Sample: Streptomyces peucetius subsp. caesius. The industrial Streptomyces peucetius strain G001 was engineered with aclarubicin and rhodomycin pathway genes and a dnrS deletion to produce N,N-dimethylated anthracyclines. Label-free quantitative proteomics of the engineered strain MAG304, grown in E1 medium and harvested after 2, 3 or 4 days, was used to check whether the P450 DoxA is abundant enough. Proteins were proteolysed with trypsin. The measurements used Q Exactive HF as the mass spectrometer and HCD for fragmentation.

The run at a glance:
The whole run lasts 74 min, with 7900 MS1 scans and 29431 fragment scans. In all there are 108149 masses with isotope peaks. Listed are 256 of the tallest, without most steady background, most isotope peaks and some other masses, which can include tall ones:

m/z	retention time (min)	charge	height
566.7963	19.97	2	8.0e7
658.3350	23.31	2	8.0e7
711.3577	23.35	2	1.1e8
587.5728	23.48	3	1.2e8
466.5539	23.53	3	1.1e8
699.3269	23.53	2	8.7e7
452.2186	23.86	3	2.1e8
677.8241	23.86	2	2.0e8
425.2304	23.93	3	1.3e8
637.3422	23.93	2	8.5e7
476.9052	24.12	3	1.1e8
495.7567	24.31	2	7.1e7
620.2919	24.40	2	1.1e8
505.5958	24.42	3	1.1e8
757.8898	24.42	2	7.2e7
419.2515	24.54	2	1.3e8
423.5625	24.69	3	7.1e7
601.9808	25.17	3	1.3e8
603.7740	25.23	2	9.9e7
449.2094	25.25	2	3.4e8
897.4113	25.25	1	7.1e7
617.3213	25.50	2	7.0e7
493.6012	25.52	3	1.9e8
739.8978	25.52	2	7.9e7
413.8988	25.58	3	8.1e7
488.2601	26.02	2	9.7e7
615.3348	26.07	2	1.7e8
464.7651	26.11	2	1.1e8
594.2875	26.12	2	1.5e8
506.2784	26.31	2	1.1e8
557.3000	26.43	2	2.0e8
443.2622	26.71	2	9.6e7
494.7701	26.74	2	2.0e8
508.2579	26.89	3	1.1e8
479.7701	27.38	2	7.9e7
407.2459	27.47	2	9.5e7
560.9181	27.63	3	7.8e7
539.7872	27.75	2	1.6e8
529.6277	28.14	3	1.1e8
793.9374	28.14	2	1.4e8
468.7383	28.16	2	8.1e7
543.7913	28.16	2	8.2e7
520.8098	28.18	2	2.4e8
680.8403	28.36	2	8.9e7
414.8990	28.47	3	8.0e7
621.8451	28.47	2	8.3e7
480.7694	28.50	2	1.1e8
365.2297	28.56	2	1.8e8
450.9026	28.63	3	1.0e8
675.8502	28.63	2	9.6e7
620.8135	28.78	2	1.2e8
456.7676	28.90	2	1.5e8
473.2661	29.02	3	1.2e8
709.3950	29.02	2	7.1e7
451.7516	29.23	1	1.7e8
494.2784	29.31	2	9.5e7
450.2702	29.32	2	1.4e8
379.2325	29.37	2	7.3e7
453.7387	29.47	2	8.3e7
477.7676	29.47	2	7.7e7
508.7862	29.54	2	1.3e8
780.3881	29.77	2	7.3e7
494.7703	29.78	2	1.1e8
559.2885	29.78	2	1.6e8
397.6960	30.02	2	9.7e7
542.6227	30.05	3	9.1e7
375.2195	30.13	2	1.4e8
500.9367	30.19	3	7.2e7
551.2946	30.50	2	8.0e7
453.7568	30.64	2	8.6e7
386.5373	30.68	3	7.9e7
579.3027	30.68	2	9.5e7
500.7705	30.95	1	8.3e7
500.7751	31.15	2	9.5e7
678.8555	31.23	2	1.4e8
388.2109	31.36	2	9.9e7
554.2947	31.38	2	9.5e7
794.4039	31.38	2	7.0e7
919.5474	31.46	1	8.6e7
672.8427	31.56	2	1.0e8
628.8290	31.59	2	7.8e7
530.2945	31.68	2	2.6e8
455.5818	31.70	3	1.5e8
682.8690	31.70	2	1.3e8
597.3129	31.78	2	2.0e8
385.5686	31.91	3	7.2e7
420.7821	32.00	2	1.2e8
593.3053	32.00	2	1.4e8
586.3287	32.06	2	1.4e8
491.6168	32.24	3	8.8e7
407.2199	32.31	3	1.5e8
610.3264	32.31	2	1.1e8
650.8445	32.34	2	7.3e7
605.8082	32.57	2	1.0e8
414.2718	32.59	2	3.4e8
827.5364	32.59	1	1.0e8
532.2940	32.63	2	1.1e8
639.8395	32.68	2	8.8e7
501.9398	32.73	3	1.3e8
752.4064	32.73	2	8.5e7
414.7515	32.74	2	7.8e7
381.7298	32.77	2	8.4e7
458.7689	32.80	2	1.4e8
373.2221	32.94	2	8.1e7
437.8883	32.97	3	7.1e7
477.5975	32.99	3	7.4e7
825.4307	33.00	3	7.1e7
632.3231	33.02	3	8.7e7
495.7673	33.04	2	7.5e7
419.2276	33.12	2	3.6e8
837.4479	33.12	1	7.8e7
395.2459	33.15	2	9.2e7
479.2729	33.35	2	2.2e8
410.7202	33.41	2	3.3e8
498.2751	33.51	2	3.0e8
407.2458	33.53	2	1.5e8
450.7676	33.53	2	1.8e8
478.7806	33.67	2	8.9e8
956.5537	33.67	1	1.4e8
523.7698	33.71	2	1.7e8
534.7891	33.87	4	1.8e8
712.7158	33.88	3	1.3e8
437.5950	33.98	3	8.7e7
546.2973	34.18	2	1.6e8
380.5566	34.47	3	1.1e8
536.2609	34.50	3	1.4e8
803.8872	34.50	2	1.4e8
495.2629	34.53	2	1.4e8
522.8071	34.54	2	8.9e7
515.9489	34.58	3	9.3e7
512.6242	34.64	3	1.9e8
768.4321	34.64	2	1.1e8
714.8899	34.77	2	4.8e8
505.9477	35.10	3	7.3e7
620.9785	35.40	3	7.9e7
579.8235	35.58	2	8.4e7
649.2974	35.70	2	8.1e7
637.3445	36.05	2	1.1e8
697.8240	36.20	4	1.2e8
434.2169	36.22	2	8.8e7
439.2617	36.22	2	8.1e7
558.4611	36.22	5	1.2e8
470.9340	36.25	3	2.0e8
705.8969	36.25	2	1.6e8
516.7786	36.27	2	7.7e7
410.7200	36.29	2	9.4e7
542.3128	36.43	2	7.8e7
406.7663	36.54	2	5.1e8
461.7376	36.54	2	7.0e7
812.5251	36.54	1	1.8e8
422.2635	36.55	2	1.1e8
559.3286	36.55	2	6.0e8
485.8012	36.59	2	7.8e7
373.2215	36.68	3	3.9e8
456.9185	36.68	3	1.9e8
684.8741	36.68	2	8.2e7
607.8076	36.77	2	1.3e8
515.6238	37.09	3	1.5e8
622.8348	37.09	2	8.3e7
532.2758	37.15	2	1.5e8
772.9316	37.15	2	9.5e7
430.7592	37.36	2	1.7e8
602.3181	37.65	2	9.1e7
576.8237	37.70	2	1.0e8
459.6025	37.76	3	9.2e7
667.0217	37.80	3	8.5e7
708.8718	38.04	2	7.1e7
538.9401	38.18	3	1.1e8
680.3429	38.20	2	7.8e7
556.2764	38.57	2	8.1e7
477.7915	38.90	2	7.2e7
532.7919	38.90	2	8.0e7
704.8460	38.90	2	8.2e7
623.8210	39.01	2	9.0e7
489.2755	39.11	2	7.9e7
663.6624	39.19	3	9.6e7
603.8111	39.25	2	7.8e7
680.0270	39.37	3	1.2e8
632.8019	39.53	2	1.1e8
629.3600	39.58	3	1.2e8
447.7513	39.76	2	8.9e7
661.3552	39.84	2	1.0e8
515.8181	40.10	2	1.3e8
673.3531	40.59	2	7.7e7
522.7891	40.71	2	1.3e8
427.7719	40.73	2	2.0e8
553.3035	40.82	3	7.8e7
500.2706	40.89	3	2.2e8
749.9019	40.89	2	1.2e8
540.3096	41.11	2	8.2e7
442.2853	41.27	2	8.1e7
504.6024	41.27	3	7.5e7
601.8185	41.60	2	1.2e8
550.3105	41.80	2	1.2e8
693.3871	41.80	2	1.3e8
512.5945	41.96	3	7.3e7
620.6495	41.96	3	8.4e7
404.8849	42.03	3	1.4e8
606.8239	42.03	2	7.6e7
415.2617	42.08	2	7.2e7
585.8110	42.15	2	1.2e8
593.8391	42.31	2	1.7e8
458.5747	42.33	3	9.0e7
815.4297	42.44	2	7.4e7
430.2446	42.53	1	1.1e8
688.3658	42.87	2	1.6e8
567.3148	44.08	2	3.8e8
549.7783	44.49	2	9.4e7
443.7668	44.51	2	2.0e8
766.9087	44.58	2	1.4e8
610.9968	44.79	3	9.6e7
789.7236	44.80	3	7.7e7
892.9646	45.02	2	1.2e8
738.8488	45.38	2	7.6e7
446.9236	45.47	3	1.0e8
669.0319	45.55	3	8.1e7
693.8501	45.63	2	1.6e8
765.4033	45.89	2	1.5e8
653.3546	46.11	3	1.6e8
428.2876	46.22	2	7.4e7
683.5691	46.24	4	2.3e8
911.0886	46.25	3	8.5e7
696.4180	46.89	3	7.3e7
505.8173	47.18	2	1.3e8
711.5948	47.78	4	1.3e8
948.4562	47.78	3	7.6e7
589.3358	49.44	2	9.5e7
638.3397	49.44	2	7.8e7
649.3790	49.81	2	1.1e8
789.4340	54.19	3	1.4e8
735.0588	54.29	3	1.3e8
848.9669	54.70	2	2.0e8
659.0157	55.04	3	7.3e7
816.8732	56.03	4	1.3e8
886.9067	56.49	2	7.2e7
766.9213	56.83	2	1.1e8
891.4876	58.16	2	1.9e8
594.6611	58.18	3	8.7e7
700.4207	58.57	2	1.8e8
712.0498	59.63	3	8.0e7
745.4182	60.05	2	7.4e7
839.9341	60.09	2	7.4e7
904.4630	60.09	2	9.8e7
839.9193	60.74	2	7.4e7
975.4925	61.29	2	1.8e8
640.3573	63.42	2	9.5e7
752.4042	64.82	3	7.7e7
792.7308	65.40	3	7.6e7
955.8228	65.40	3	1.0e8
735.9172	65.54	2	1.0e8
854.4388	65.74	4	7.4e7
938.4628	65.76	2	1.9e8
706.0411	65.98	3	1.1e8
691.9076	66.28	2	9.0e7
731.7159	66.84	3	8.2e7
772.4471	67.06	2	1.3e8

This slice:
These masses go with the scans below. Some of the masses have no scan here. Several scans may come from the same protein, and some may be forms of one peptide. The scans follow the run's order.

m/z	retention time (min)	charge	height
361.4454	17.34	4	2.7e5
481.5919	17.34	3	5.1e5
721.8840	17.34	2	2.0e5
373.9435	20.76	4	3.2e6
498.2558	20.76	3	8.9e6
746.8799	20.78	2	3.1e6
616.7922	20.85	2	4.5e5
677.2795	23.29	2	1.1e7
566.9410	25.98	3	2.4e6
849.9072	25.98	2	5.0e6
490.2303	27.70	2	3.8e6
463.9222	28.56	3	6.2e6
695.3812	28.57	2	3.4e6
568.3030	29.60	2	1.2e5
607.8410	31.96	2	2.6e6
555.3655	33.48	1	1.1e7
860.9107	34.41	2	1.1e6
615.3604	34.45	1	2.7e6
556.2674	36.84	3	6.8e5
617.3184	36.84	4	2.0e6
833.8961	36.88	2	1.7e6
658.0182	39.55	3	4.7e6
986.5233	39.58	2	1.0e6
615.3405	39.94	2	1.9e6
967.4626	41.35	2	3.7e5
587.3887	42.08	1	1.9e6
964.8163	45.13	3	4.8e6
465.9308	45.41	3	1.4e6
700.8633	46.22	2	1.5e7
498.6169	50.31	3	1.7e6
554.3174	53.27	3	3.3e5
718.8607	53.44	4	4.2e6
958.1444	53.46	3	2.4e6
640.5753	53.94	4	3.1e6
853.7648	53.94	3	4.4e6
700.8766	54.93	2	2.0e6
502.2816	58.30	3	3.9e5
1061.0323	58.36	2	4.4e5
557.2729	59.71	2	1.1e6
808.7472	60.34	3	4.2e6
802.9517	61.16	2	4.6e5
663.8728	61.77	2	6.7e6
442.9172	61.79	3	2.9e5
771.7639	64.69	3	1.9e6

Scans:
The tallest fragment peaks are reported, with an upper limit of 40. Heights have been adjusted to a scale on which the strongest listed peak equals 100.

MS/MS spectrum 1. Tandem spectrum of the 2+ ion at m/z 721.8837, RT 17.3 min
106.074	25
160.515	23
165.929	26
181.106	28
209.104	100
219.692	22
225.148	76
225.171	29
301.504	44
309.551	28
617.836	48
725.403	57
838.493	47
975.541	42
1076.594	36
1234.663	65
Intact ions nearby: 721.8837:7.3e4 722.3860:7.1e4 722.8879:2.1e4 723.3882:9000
Peptide: AHSATHLTHQALR (very likely, 90%)
Peak annotations:
ion	m/z
a2+	181.106
b2+	209.104
y11++	617.836
y6+	725.403
y7+	838.493
y8+	975.541
y9+	1076.594
y11+	1234.663

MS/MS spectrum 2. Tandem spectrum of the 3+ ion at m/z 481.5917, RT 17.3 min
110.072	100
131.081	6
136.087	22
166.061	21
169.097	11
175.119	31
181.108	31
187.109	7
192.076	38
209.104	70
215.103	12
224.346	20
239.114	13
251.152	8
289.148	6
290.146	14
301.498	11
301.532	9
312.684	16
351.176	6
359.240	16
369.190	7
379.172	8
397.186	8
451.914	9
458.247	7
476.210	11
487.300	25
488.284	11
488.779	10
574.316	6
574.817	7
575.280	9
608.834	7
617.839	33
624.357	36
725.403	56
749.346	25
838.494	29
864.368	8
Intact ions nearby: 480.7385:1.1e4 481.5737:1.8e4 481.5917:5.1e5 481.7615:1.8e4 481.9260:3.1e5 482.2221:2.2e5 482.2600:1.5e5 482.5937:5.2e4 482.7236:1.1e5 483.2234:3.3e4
The same neutral mass as scan 1, at another charge and at about the same time. Recurring here: that scan's b2+, y6+, y7+ and y11++.
Peptide: AHSATHLTHQALR (near certain, 98%)
Peak annotations:
ion	m/z
Imm-H	110.072
y1+	175.119
a2+	181.108
b2+	209.104
int(TH)	239.114
int(HL)	251.152
y5++	312.684
y3+	359.240
int(HSAT)	397.186
y4+	487.300
y8++	488.284
y10++	574.316
y10++ isotope	574.817
y11-H2O++	608.834
y11++	617.839
y5+	624.357
y6+	725.403
y7+	838.494
Looks chimeric with: VDSSVADDR, 2+, precursor 482.22. Ions: b2+ 215.103, y2+ 290.146, y4+ 476.210, y5+ 575.280, y7+ 749.346, y8+ 864.368

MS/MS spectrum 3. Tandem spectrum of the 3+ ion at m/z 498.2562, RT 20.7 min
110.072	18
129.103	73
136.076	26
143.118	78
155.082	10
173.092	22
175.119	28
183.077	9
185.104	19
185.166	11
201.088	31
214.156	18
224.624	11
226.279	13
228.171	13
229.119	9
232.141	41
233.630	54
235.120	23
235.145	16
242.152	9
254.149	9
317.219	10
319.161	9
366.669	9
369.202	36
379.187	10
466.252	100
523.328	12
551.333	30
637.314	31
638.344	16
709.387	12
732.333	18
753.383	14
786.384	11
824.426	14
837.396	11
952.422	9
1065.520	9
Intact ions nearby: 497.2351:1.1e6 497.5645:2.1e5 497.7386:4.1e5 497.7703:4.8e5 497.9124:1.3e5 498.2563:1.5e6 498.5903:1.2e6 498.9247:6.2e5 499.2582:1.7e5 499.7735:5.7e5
Peptide: EAVKLDAEGNPHGR (near certain, 99%)
Peak annotations:
ion	m/z
Imm-H	110.072
a2+	173.092
y1+	175.119
b2-H2O+	183.077
y3++	185.104
b2+	201.088
int(VK)	228.171
int(LD)	229.119
y2+	232.141
y4++	233.630
int(PH)	235.120
y6++	319.161
y3+	369.202
y4+	466.252
b5-H2O+	523.328
y6+	637.314
b6-H2O+	638.344
b7-H2O+	709.387
y8+	837.396
y9+	952.422
y10+	1065.520

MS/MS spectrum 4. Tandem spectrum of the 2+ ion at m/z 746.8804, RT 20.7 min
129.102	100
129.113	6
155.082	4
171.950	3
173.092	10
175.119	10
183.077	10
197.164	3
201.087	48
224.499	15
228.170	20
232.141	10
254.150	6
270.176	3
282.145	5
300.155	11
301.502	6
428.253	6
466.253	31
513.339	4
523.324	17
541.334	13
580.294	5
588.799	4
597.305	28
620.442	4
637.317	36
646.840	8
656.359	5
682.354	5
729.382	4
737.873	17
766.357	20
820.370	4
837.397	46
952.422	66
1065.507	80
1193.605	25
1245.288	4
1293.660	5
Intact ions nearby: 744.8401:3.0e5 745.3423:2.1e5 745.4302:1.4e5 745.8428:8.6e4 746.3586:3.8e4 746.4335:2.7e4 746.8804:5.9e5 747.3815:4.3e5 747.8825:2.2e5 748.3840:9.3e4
Same neutral mass as scan 3, in a different charge state and at about the same time. The peaks in common include scan 3's b2+, y1+, y2+, y4+, y6+, y8+, y9+ and y10+.
Peptide: EAVKLDAEGNPHGR (near certain, 99%)
Peak annotations:
ion	m/z
Imm-R	129.113
a2+	173.092
y1+	175.119
b2-H2O+	183.077
b2+	201.087
int(VK)	228.170
y2+	232.141
b3-H2O+	282.145
b3+	300.155
b4+	428.253
y4+	466.253
a5+	513.339
b5-H2O+	523.324
b5+	541.334
y5+	580.294
y11++	597.305
y6+	637.317
y12++	646.840
b6+	656.359
y13++	682.354
prec-H2O++	737.873
y7+	766.357
y8-NH3+	820.370
y8+	837.397
y9+	952.422
y10+	1065.507
y11+	1193.605

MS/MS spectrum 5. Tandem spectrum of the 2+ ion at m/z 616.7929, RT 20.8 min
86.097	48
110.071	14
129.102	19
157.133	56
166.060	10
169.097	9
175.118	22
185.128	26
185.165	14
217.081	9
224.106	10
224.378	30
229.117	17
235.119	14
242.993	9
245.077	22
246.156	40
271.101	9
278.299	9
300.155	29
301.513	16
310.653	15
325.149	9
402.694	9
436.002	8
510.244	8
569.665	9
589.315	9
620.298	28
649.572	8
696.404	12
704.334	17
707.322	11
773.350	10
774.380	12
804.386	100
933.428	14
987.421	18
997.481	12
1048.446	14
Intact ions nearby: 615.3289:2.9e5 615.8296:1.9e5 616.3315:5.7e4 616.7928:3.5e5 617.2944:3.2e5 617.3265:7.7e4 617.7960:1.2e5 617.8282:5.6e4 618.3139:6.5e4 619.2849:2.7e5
Peptide: ALDEPSPSSSSR (near certain, 99%)
Peak annotations:
ion	m/z
Imm-L/I	86.097
a2+	157.133
y1+	175.118
b2+	185.128
int(DE-CO)	217.081
int(LD)	229.117
int(DE)	245.077
b3+	300.155
y6++	310.653
y8++	402.694
y6+	620.298
y7+	707.322
y8+	804.386
y9+	933.428
y10+	1048.446

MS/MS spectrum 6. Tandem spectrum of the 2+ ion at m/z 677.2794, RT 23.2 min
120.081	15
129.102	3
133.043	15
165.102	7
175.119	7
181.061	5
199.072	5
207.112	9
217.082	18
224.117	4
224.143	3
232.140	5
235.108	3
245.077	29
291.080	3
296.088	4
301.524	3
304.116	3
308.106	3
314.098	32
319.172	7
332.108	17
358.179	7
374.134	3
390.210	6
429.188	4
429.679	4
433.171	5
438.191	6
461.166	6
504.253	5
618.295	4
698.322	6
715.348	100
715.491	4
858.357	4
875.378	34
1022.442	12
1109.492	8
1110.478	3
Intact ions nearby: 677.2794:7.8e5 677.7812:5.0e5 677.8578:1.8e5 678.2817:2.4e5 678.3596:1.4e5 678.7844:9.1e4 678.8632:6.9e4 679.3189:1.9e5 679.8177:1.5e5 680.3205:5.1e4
Peptide: DESFC[+57.0215]PNNASGR (near certain, 99%)
Peak annotations:
ion	m/z
Imm-F	120.081
Imm-C(cam)	133.043
y1+	175.119
int(SF-CO)	207.112
a2+	217.082
y2+	232.140
int(SF)	235.108
b2+	245.077
a3+	304.116
int(FC[+57.0215])	308.106
b3-H2O+	314.098
y3+	319.172
b3+	332.108
y7++	358.179
y4+	390.210
y8-H2O++	429.188
y8-NH3++	429.679
y8++	438.191
b4-H2O+	461.166
y5+	504.253
y6+	618.295
y7-NH3+	698.322
y7+	715.348
y8-NH3+	858.357
y8+	875.378
y9+	1022.442

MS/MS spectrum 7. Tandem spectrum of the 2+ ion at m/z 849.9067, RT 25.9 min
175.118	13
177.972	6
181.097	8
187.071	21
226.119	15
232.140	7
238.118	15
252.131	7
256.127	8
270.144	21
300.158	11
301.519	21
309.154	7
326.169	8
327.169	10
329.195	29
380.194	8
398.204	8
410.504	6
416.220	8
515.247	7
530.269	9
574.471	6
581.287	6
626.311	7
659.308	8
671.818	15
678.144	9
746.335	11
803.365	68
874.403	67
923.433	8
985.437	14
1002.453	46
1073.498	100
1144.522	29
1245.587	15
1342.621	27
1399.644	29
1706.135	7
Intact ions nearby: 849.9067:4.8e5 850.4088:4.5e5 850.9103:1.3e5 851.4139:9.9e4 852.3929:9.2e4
Peptide: DALGPTAAQAGSENSPGR (near certain, 99%)
Peak annotations:
ion	m/z
y1+	175.118
b2+	187.071
y2+	232.140
int(GPT-H2O)	238.118
int(PTA-H2O)	252.131
int(GPT)	256.127
int(PTA)	270.144
b3+	300.158
y3+	329.195
y4+	416.220
y5+	530.269
b7+	626.311
y6+	659.308
y14++	671.818
y7+	746.335
y8+	803.365
y9+	874.403
y10-NH3+	985.437
y10+	1002.453
y11+	1073.498
y12+	1144.522
y13+	1245.587
y14+	1342.621
y15+	1399.644

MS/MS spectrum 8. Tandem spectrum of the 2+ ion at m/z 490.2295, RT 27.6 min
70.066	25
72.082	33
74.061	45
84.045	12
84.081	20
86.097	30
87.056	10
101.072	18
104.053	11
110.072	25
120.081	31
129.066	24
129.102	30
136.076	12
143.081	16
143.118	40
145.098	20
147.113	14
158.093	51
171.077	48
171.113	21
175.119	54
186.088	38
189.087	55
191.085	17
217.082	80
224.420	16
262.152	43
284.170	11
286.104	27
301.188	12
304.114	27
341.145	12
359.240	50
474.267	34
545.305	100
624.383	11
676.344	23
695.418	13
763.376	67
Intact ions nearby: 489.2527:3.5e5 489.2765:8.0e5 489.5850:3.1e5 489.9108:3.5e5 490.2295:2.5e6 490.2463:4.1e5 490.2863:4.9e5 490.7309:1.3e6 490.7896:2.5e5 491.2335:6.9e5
Peptide: not identified

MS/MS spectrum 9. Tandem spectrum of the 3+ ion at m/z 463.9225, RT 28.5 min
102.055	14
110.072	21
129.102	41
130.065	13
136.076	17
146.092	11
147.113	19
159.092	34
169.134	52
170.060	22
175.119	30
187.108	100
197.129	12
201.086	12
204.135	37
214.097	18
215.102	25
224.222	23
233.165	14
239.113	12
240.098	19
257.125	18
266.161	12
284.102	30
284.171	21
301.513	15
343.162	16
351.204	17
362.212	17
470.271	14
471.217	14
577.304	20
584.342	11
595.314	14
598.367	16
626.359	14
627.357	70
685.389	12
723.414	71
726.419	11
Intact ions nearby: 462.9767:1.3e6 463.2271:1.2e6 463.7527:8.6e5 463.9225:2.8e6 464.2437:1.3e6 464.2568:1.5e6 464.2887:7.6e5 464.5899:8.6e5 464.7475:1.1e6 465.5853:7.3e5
Peptide: DVQQPVPGVSVHK (near certain, 99%)
Peak annotations:
ion	m/z
Imm-H	110.072
y1-H2O+	129.102
y1+	147.113
a2+	187.108
b2+	215.102
y2-H2O+	266.161
y2+	284.171
b3+	343.162
int(PVPG)	351.204
y7++	362.212
y4+	470.271
b4+	471.217
int(PGVSVH)	577.304
y6+	626.359
y7+	723.414

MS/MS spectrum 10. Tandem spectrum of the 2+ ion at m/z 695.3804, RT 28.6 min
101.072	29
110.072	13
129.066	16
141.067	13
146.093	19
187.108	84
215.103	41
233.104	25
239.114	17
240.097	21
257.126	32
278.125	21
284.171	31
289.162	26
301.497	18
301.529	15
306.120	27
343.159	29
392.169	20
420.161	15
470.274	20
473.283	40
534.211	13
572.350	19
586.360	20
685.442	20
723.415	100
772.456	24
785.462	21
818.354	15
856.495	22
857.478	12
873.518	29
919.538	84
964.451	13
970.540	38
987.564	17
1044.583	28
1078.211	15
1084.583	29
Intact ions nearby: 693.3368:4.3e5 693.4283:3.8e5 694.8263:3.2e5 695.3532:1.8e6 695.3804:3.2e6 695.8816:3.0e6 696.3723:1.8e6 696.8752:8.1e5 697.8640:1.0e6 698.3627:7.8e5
Same neutral mass as scan 9, at another charge and at about the same time. The peaks in common include scan 9's b2+, b3+, y2+, y4+ and y7+.
Peptide: DVQQPVPGVSVHK (near certain, 99%)
Peak annotations:
ion	m/z
Imm-Q	101.072
Imm-H	110.072
a2+	187.108
b2+	215.103
y2+	284.171
b3+	343.159
y4+	470.274
y7+	723.415
y9+	919.538
Looks chimeric with: SGTTGNTSVIVAGAR, 2+, precursor 695.87. Ions: y5+ 473.283, y9+ 873.518, y10+ 987.564, y11+ 1044.583

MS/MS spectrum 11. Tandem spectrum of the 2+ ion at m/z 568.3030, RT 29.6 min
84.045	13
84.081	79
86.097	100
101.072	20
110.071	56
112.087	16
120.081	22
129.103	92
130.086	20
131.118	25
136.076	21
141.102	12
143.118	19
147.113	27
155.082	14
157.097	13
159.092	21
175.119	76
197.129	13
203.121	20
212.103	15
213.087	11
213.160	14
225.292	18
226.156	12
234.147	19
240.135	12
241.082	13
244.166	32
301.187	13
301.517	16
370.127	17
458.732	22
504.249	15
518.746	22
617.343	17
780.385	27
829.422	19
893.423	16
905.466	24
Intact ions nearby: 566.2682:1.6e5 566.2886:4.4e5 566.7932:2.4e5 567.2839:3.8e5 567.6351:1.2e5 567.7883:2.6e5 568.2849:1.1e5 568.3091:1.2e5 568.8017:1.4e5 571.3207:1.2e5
Peptide: not identified

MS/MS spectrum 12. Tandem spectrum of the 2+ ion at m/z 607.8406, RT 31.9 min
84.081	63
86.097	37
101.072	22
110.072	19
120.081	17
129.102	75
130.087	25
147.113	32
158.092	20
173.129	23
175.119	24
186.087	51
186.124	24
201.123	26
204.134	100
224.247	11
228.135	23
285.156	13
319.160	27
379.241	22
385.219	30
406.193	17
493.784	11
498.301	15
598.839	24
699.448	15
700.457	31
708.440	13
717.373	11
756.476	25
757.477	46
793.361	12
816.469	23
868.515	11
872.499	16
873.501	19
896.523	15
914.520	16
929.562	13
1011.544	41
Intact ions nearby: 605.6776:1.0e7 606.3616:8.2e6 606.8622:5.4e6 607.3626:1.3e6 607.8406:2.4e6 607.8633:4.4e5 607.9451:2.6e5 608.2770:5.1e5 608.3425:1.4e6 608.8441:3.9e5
Peptide: TAQGQILALDGK (toss-up, 40%)
Peak annotations:
ion	m/z
Imm-K-NH3	84.081
Imm-L/I	86.097
Imm-Q	101.072
y1-H2O+	129.102
y1-NH3+	130.087
y1+	147.113
y2-H2O+	186.124
y2+	204.134
y3+	319.160
prec-H2O++	598.839
b9+	896.523
y9+	914.520
b10+	1011.544

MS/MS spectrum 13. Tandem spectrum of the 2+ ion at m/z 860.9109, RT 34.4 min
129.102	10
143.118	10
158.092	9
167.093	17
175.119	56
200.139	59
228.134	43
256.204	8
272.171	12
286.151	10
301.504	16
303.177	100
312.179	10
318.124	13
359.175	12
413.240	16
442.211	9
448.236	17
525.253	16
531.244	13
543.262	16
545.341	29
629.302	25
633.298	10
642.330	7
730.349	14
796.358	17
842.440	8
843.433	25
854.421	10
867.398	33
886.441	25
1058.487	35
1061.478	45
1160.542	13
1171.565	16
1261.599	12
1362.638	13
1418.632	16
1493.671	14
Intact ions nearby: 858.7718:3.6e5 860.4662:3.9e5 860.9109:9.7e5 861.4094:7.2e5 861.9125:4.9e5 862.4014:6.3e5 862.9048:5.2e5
Peptide: TSTM[+15.9949]LIGDGVTPGNEGR (very likely, 90%)
Peak annotations:
ion	m/z
y1-NH3+	158.092
y1+	175.119
y6+	629.302
y7+	730.349
y9+	886.441
y11+	1058.487
y12+	1171.565

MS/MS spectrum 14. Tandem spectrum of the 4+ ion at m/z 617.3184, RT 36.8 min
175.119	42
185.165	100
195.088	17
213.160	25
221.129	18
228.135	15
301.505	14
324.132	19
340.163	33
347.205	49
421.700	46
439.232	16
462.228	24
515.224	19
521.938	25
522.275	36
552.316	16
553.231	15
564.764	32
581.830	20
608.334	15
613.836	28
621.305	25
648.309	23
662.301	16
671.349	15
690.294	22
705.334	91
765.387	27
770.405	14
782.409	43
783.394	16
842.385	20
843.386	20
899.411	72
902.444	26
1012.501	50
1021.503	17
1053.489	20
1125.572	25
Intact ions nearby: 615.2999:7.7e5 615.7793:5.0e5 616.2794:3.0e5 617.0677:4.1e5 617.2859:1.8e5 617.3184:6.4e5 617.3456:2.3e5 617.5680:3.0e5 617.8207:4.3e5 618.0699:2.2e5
Peptide: LVGEHSAAHPGGQVLLGHGWDATR as its M+1 isotope (near certain, 99%)
Peak annotations:
ion	m/z
y1+	175.119
a2+	185.165
int(GH)	195.088
b2+	213.160
int(QV)	228.135
int(GEH)	324.132
int(PGGQ)	340.163
y3+	347.205
y7++	421.700
int(PGGQV)	439.232
y4+	462.228
y15+++	521.938
y15+++ isotope	522.275
int(PGGQVL)	552.316
b13++	621.305
y5+	648.309
y6+	705.334
b8+	765.387
y15++	782.409
y7+	842.385
y7+ isotope	843.386
y8+	899.411
b9+	902.444
y9+	1012.501
y10+	1125.572

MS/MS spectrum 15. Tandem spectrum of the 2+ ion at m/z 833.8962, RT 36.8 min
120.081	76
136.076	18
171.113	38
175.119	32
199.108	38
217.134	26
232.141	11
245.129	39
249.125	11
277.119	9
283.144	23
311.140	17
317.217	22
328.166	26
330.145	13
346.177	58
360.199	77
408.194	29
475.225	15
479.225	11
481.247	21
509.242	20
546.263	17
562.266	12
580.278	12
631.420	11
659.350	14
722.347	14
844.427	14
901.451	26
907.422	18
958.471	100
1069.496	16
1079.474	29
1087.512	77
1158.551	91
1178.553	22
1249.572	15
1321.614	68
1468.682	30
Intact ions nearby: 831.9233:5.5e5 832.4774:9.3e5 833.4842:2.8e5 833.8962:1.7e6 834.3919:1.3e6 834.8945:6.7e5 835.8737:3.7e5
Peptide: TPFYAEGGGQLADQGR (near certain, 99%)
Peak annotations:
ion	m/z
Imm-F	120.081
Imm-Y	136.076
a2+	171.113
y1+	175.119
b2+	199.108
int(PF-CO)	217.134
y2+	232.141
int(PF)	245.129
int(FY-CO)	283.144
int(FY)	311.140
b3-H2O+	328.166
b3+	346.177
y3+	360.199
int(PFY)	408.194
y4+	475.225
a4+	481.247
b4+	509.242
y5+	546.263
b5-H2O+	562.266
b5+	580.278
y6+	659.350
y8+	844.427
y9+	901.451
y10+	958.471
y11-H2O+	1069.496
y11+	1087.512
y12+	1158.551
y13+	1321.614
y14+	1468.682

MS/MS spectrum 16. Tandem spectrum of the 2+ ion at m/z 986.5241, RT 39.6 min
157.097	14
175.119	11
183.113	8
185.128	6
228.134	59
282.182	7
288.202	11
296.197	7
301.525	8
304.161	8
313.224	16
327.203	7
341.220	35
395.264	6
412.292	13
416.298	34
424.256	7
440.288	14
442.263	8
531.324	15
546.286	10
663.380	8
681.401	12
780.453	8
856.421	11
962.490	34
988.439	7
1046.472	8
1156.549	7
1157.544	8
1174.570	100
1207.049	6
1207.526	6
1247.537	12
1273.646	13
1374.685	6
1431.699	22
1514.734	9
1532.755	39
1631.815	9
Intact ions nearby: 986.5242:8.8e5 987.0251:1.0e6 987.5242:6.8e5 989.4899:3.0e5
Peptide: GVALVTGTVPDGTSADDLRK (near certain, 99%)
Peak annotations:
ion	m/z
b2+	157.097
int(AL)	185.128
b3+	228.134
a4+	313.224
b4+	341.220
a5+	412.292
y3+	416.298
b5+	440.288
y4+	531.324
y9+	962.490
y11-H2O+	1156.549
y11-NH3+	1157.544
y11+	1174.570
y12+	1273.646
y13+	1374.685
y14+	1431.699
y15-H2O+	1514.734
y15+	1532.755
y16+	1631.815

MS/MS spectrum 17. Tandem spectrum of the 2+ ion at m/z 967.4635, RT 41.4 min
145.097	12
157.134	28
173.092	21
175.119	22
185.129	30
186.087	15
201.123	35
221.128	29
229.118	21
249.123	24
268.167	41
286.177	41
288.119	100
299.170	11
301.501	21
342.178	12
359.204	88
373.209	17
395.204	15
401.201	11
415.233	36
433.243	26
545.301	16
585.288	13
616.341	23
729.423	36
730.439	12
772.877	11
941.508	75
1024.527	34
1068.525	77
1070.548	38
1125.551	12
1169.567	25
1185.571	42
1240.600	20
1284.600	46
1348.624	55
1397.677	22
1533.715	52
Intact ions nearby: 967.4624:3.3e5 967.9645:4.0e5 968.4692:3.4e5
Peptide: TADIGQYDEPDIASVPSR (near certain, 99%)
Peak annotations:
ion	m/z
a2+	145.097
int(IA-CO)	157.134
b2+	173.092
y1+	175.119
int(IA)	185.129
int(GQ)	186.087
int(DI-CO)	201.123
int(DI)	229.118
b3+	288.119
int(IGQ)	299.170
y3-NH3+	342.178
y3+	359.204
a4+	373.209
b4+	401.201
y5+	545.301
y6+	616.341
y7+	729.423
y9+	941.508
y10+	1070.548
y11+	1185.571
y12+	1348.624
y14+	1533.715

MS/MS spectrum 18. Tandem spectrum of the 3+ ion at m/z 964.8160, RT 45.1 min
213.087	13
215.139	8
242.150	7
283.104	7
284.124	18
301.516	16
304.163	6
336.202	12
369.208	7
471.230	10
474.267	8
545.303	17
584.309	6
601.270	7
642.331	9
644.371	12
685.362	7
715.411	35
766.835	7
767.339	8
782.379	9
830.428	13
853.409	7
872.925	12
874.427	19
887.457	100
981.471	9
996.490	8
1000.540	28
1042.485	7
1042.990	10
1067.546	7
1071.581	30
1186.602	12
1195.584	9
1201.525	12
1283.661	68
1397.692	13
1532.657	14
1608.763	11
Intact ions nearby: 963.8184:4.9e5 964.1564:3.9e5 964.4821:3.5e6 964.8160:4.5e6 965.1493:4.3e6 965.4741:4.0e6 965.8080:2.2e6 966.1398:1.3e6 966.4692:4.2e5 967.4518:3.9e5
Peptide: TLGGGGGGKPDVAQGGGQNPDAIGDAVAAVER as its M+1 isotope (near certain, 99%)
Peak annotations:
ion	m/z
int(PD)	213.087
b2+	215.139
int(AIG)	242.150
int(PDA)	284.124
y2+	304.163
y4+	474.267
y5+	545.303
y13++	642.331
y6+	644.371
b9+	685.362
y7+	715.411
y8+	830.428
b20++	853.409
y9+	887.457
y10+	1000.540
b13+	1067.546
y11+	1071.581
y12+	1186.602
b14+	1195.584
y13+	1283.661
y14+	1397.692
b19+	1608.763

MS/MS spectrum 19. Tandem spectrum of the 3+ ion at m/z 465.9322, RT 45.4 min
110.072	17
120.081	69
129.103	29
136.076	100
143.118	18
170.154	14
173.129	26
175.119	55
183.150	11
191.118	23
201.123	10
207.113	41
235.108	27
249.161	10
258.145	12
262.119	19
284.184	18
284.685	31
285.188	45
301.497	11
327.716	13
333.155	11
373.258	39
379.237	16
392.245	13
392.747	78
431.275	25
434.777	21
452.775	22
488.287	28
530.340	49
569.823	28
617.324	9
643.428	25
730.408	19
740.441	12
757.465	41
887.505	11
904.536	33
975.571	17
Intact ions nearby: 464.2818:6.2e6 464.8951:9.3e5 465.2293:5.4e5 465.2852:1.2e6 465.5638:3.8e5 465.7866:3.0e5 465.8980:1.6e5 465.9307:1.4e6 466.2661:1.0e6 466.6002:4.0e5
Peptide: SGIYAFNLVQKR (near certain, 99%)
Peak annotations:
ion	m/z
Imm-F	120.081
Imm-Y	136.076
y1+	175.119
int(YA-CO)	207.113
int(YA)	235.108
b3+	258.145
int(FN)	262.119
int(AFN)	333.155
y6++	379.237
y3+	431.275
y7++	452.775
y8++	488.287
y4+	530.340
y9++	569.823
y5+	643.428
y6-NH3+	740.441
y6+	757.465
y7-NH3+	887.505
y7+	904.536
y8+	975.571

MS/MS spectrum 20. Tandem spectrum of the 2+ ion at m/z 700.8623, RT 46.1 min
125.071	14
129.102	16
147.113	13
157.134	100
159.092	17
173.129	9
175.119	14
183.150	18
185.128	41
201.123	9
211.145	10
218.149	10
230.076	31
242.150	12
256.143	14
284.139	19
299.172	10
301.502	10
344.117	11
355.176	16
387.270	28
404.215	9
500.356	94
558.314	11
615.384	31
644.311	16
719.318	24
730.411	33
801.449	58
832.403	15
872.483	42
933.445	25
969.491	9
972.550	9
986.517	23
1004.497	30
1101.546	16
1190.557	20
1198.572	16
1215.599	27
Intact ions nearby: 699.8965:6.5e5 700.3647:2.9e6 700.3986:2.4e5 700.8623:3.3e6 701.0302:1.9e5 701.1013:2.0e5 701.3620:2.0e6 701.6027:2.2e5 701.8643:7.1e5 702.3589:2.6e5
Peptide: IPWATLGEEGEAK (very likely, 90%)
Peak annotations:
ion	m/z
y1-H2O+	129.102
y1+	147.113
Imm-W	159.092
a2+	183.150
y2-NH3+	201.123
b2+	211.145
y2+	218.149
int(PWA)	355.176
y4+	404.215
y12++	644.311
y7+	719.318
y8+	832.403
y9+	933.445
y10+	1004.497
y11+	1190.557

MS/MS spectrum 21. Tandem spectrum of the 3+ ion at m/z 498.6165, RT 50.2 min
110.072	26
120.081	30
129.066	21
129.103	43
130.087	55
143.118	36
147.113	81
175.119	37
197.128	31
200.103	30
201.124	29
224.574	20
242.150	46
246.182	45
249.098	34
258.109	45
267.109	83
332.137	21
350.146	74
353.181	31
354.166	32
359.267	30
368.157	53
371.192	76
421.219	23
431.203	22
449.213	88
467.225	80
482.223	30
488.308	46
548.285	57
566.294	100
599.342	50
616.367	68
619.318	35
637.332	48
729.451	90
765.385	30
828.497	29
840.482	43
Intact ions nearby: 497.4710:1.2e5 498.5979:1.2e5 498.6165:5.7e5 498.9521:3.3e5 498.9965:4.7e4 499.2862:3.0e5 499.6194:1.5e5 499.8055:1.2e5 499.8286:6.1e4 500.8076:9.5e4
Peptide: EHTVVAQLQELVK (toss-up, 50%) / EHTVVAQIQELVK (toss-up, 50%)
Peak annotations (top candidate):
ion	m/z
Imm-H	110.072
y1-H2O+	129.103
y1-NH3+	130.087
y1+	147.113
int(AQ)	200.103
int(TV)	201.124
int(QL)	242.150
y2+	246.182
b2-H2O+	249.098
int(QE)	258.109
b2+	267.109
b3-H2O+	350.146
int(LQE-H2O)	353.181
y3+	359.267
b3+	368.157
int(LQE)	371.192
b4-H2O+	449.213
b4+	467.225
y4+	488.308
b5-H2O+	548.285
b5+	566.294
y5-NH3+	599.342
y5+	616.367
b6-H2O+	619.318
b6+	637.332
y6+	729.451
b7+	765.385
y7-NH3+	840.482

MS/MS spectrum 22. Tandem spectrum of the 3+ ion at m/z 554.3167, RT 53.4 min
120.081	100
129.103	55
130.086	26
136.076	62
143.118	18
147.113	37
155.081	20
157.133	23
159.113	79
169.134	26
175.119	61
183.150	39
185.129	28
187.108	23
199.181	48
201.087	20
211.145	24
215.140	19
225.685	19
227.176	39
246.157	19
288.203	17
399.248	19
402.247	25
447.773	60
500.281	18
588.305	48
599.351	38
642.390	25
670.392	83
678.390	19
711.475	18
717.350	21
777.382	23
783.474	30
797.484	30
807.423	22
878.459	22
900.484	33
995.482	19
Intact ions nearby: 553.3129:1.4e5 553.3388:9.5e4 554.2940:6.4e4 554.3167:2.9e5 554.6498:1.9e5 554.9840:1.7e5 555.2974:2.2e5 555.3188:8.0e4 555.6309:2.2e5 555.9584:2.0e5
Peptide: RIETVALAEEAAFLK (toss-up, 50%) / RIETVAIAEEAAFLK (toss-up, 50%)
Peak annotations (top candidate):
ion	m/z
Imm-F	120.081
y1-H2O+	129.103
y1-NH3+	130.086
y1+	147.113
b4+	500.281
b5+	599.351
a6+	642.390
b6+	670.392
y6+	678.390
b7+	783.474
y7+	807.423
y8+	878.459

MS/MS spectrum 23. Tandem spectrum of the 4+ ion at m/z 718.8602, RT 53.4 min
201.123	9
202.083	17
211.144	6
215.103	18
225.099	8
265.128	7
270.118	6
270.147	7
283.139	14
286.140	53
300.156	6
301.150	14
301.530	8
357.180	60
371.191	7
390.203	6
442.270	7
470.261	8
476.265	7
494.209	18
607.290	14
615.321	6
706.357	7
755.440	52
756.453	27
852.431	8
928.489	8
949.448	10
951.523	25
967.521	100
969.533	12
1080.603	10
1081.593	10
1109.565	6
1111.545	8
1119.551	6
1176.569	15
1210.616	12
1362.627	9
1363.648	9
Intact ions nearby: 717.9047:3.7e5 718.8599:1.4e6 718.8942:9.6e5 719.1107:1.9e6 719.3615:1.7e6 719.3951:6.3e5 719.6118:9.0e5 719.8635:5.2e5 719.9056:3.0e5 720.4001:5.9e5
Peptide: NSVTGTVEARPNNAVWGGLNEVLHSHN (very likely, 90%)
Peak annotations:
ion	m/z
b2+	202.083
y2+	270.118
b3-H2O+	283.139
b3+	301.150
y4+	494.209
y5+	607.290
y6+	706.357
y8+	949.448
y10+	1119.551
y11+	1176.569
Looks chimeric with: DVAALPDPVGEVVR, 2+, precursor 718.89. Ions: b2+ 215.103, b3+ 286.140, b5+ 470.261, y7+ 755.440, y9+ 967.521, y10+ 1080.603

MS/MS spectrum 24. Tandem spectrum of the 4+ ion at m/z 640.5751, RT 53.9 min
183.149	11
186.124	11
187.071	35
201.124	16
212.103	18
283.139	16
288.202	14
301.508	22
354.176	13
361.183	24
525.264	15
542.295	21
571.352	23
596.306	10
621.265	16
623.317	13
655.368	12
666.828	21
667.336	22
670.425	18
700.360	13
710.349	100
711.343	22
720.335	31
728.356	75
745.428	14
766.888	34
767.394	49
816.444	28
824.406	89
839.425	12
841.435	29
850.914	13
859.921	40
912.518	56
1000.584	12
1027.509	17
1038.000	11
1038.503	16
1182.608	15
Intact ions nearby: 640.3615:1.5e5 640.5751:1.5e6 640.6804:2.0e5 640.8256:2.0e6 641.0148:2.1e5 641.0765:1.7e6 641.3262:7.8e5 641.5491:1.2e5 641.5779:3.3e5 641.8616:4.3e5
Peptide: DALGKENIADLSVERLDVMEADR (near certain, 99%)
Peak annotations:
ion	m/z
int(GK)	186.124
b2+	187.071
int(LS)	201.124
y3+	361.183
b6-H2O+	596.306
y5+	621.265
y11++	666.828
y11++ isotope	667.336
a7+	700.360
y12++	710.349
y6+	720.335
b7+	728.356
y13++	766.888
y13++ isotope	767.394
y14++	824.406
b8+	841.435
y15-H2O++	850.914
y15++	859.921
b10+	1027.509
y18++	1038.000
y18++ isotope	1038.503

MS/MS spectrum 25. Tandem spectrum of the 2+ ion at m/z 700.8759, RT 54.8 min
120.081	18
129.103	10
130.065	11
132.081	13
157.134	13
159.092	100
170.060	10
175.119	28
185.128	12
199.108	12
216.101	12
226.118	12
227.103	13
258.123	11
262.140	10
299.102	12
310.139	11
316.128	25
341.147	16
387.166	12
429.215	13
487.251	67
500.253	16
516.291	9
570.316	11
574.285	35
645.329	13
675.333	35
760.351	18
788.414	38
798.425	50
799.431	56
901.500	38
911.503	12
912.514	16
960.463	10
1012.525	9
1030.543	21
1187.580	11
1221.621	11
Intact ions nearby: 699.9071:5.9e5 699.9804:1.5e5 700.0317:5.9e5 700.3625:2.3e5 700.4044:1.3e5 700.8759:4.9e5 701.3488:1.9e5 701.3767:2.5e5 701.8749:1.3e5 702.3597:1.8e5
Peptide: LAWELLTSPQDK (near certain, 99%)
Peak annotations:
ion	m/z
y1-H2O+	129.103
a2+	157.134
Imm-W	159.092
b2+	185.128
int(PQ)	226.118
int(AW)	258.123
y2+	262.140
int(WE)	316.128
int(PQD)	341.147
int(AWE)	387.166
int(WEL)	429.215
y4+	487.251
b4+	500.253
y5+	574.285
y6+	675.333
y7+	788.414
y8+	901.500
y9-H2O+	1012.525
y9+	1030.543

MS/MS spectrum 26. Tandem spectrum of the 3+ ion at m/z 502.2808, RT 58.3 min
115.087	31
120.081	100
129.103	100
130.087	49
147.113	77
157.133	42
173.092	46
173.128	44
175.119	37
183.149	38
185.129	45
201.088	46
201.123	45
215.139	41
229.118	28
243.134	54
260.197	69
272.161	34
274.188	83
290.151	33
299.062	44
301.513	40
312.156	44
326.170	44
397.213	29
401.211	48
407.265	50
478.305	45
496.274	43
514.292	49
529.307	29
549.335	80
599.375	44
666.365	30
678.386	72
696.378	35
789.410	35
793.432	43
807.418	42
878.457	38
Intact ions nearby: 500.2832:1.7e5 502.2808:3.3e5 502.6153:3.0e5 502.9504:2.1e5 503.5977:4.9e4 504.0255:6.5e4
Peptide: IETVALAEEAAFLK (toss-up, 50%) / IETVAIAEEAAFLK (toss-up, 50%)
Peak annotations (top candidate):
ion	m/z
Imm-F	120.081
y1-H2O+	129.103
y1-NH3+	130.087
y1+	147.113
int(AL-CO)	157.133
int(AE-CO)	173.092
int(TV-CO)	173.128
int(AL)	185.129
int(AE)	201.088
int(TV)	201.123
a2+	215.139
b2+	243.134
y2+	260.197
int(TVA)	272.161
int(AAF)	290.151
b3-H2O+	326.170
y3+	407.265
y4+	478.305
y9++	496.274
b5+	514.292
y5+	549.335
y6+	678.386
y13++	696.378
y7-H2O+	789.410
y7+	807.418
y8+	878.457

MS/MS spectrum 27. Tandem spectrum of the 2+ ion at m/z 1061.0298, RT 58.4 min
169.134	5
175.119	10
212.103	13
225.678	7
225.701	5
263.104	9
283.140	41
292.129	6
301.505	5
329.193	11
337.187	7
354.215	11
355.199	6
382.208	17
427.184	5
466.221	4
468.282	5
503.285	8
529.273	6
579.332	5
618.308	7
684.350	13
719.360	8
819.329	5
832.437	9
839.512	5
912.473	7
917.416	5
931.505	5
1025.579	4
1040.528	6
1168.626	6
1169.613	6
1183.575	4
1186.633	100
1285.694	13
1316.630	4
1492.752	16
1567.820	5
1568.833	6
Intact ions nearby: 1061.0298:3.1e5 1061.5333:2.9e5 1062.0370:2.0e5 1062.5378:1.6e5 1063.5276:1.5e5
Peptide: FDFGSPNAVPGTVLTDVEQK (very likely, 90%)
Peak annotations:
ion	m/z
int(PN)	212.103
b2+	263.104
int(PNA)	283.140
int(FGS)	292.129
int(VPGT)	355.199
int(PNAV)	382.208
int(PGTVL)	468.282
y4+	503.285
y5+	618.308
y6+	719.360
b8-NH3+	819.329
y7+	832.437
b9-H2O+	917.416
y8+	931.505
y11-H2O+	1168.626
y11-NH3+	1169.613
y11+	1186.633
y12+	1285.694
y15+	1567.820
y15+ isotope	1568.833

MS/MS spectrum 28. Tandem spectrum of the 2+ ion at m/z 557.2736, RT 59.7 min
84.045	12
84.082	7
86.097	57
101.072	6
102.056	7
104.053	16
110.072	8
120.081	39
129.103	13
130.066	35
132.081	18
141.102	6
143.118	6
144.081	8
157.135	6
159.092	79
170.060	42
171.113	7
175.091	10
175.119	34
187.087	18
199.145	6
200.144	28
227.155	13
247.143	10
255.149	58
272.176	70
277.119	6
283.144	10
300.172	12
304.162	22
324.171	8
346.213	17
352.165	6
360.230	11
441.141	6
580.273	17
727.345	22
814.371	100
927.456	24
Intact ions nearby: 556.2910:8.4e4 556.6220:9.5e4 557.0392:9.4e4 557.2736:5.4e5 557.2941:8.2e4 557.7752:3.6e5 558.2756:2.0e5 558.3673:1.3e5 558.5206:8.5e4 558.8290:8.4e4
Peptide: WLSFFEER (near certain, 99%)
Peak annotations:
ion	m/z
Imm-E-H2O	84.045
Imm-L/I	86.097
Imm-E	102.056
Imm-F	120.081
Imm-W	159.092
y1+	175.119
a2+	272.176
int(FE)	277.119
b2+	300.172
y2+	304.162
y4+	580.273
y5+	727.345
y6+	814.371
y7+	927.456

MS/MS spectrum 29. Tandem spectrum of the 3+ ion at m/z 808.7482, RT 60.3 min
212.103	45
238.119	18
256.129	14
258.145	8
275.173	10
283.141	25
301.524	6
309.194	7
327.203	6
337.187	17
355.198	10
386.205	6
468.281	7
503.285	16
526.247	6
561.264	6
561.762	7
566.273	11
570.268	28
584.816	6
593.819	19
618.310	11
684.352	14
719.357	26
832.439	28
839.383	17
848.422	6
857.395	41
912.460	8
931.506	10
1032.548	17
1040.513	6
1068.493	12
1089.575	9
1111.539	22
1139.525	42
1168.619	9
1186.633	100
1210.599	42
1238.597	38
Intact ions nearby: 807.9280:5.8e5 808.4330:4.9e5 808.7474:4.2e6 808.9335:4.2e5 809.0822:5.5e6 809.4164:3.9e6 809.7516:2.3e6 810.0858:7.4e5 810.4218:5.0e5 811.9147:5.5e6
Compared with scan 27, the neutral mass is about 303.18 Da heavier. Recurring here: that scan's y4+, y5+, y6+, y7+, y8+ and y11+. Shifted by that mass: that scan's b2+ to 566.273 (b4+ here).
Peptide: FRFDFGSPNAVPGTVLTDVEQK (near certain, 99%)
Peak annotations:
ion	m/z
int(PN)	212.103
int(PGT-H2O)	238.119
int(PGT)	256.129
y2-NH3+	258.145
y2+	275.173
int(PNA)	283.141
int(VPGT)	355.198
y3-H2O+	386.205
int(PGTVL)	468.281
y4+	503.285
b10-H2O++	561.264
b10-H2O++ isotope	561.762
b4+	566.273
b10++	570.268
y11-H2O++	584.816
y11++	593.819
y5+	618.310
y6+	719.357
y7+	832.439
b7-H2O+	839.383
b7+	857.395
y8+	931.506
y9+	1032.548
b9+	1068.493
y10+	1089.575
a10+	1111.539
b10+	1139.525
y11-H2O+	1168.619
y11+	1186.633
a11+	1210.599
b11+	1238.597

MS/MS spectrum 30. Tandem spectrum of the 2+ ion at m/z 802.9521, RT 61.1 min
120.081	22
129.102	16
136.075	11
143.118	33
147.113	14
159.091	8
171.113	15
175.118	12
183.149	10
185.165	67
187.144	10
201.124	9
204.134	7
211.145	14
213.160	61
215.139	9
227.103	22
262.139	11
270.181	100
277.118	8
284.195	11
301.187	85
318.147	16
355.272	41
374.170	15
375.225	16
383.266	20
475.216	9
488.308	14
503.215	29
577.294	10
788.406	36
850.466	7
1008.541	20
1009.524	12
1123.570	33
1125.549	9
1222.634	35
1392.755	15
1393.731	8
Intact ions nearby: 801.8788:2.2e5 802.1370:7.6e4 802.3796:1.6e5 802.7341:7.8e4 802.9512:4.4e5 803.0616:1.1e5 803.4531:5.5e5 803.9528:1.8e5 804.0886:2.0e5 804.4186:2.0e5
Peptide: VLGIVNGTTNFILDK as its M+1 isotope (very likely, 90%)
Peak annotations:
ion	m/z
Imm-F	120.081
y1-H2O+	129.102
y1+	147.113
a2+	185.165
b2+	213.160
y2+	262.139
b3+	270.181
int(LGI)	284.195
a4+	355.272
int(NGTT)	374.170
y3+	375.225
b4+	383.266
y4+	488.308
y7+	850.466
y9+	1008.541

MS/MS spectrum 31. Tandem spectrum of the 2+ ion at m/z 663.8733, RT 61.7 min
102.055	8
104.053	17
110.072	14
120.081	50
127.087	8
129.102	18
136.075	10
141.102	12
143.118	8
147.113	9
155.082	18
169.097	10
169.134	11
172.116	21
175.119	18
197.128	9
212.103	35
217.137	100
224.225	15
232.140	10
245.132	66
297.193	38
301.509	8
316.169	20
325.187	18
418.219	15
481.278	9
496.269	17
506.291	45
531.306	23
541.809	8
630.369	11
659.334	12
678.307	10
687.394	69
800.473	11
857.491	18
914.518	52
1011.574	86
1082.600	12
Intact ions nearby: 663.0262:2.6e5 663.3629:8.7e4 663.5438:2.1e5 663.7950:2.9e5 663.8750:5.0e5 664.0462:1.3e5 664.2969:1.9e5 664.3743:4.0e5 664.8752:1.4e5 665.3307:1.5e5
Peptide: MLAPGGIGVLWGR (near certain, 99%)
Peak annotations:
ion	m/z
Imm-M	104.053
int(PG-CO)	127.087
int(AP-CO)	141.102
int(PG)	155.082
int(AP)	169.097
y1+	175.119
int(PGG)	212.103
a2+	217.137
y2+	232.140
b2+	245.132
b3+	316.169
int(PGGI)	325.187
y3+	418.219
int(PGGIGV)	481.278
y10++	506.291
y4+	531.306
y11++	541.809
y5+	630.369
y6+	687.394
y7+	800.473
y8+	857.491
y9+	914.518
y10+	1011.574
y11+	1082.600

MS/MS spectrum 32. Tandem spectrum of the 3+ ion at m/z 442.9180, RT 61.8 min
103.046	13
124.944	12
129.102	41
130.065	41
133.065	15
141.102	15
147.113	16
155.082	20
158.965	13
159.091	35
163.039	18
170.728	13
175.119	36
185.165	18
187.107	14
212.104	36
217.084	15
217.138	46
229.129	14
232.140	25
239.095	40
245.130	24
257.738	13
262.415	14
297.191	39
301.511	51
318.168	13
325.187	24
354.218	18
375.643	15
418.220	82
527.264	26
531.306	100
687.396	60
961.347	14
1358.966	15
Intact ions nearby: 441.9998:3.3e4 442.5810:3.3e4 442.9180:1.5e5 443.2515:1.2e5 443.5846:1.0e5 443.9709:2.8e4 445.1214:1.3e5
The same neutral mass as scan 31, in a different charge state and at about the same time. Recurring here: that scan's b2+, y1+, y2+, y3+, y4+ and y6+.
Peptide: MLAPGGIGVLWGR (near certain, 99%)
Peak annotations:
ion	m/z
int(PG)	155.082
Imm-W	159.091
y1+	175.119
int(PGG)	212.104
a2+	217.138
y2+	232.140
b2+	245.130
int(PGGI)	325.187
y3+	418.220
b6+	527.264
y4+	531.306
y6+	687.396

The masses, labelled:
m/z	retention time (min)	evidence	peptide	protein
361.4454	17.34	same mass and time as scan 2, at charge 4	AHSATHLTHQALR	alaS
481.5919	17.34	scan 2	AHSATHLTHQALR	alaS
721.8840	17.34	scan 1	AHSATHLTHQALR	alaS
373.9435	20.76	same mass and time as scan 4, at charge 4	EAVKLDAEGNPHGR	-
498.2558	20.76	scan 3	EAVKLDAEGNPHGR	-
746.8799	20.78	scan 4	EAVKLDAEGNPHGR	-
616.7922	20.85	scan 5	ALDEPSPSSSSR	-
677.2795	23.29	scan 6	DESFC[+57.0215]PNNASGR	-
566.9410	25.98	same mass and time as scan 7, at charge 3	DALGPTAAQAGSENSPGR	alaS
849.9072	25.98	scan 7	DALGPTAAQAGSENSPGR	alaS
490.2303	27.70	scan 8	unknown	-
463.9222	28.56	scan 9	DVQQPVPGVSVHK	alaS
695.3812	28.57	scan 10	DVQQPVPGVSVHK	alaS
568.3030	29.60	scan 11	unknown	-
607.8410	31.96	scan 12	TAQGQILALDGK (only a guess)	-
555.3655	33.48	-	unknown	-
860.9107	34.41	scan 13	TSTM[+15.9949]LIGDGVTPGNEGR	alaS
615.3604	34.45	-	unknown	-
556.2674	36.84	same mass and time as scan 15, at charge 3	TPFYAEGGGQLADQGR	alaS
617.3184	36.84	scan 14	LVGEHSAAHPGGQVLLGHGWDATR as its M+1 isotope	-
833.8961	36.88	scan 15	TPFYAEGGGQLADQGR	alaS
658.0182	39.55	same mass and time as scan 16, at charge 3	GVALVTGTVPDGTSADDLRK	alaS
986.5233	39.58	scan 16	GVALVTGTVPDGTSADDLRK	alaS
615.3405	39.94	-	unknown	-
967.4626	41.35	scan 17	TADIGQYDEPDIASVPSR	-
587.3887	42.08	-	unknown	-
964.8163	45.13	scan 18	TLGGGGGGKPDVAQGGGQNPDAIGDAVAAVER as its M+1 isotope	alaS
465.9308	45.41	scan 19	SGIYAFNLVQKR	-
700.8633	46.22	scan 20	IPWATLGEEGEAK	-
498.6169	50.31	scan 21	EHTVVAQLQELVK (I or L uncertain)	alaS
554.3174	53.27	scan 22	RIETVALAEEAAFLK (I or L uncertain)	alaS
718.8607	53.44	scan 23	NSVTGTVEARPNNAVWGGLNEVLHSHN	-
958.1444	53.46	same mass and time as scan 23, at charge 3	NSVTGTVEARPNNAVWGGLNEVLHSHN	-
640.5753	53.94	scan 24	DALGKENIADLSVERLDVMEADR	-
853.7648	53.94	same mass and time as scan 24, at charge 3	DALGKENIADLSVERLDVMEADR	-
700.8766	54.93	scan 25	LAWELLTSPQDK	alaS
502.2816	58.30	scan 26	IETVALAEEAAFLK (I or L uncertain)	alaS
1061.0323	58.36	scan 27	FDFGSPNAVPGTVLTDVEQK	alaS
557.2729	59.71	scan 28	WLSFFEER	alaS
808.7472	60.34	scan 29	FRFDFGSPNAVPGTVLTDVEQK	alaS
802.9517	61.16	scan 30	VLGIVNGTTNFILDK as its M+1 isotope	-
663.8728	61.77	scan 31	MLAPGGIGVLWGR	-
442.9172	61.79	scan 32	MLAPGGIGVLWGR	-
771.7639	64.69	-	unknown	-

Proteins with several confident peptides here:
- Scans 1, 2, 7, 9, 10, 13, 15, 16, 18, 21, 22, 25, 26, 27, 28 and 29: 14 peptides of Alanine--tRNA ligase (alaS, A0ABY6I5S0). These scans cover residues 10-17, 103-114, 287-303, 352-366, 503-518, 531-543, 572-624, 719-731, 779-798 and 852-883 of its 889 residues.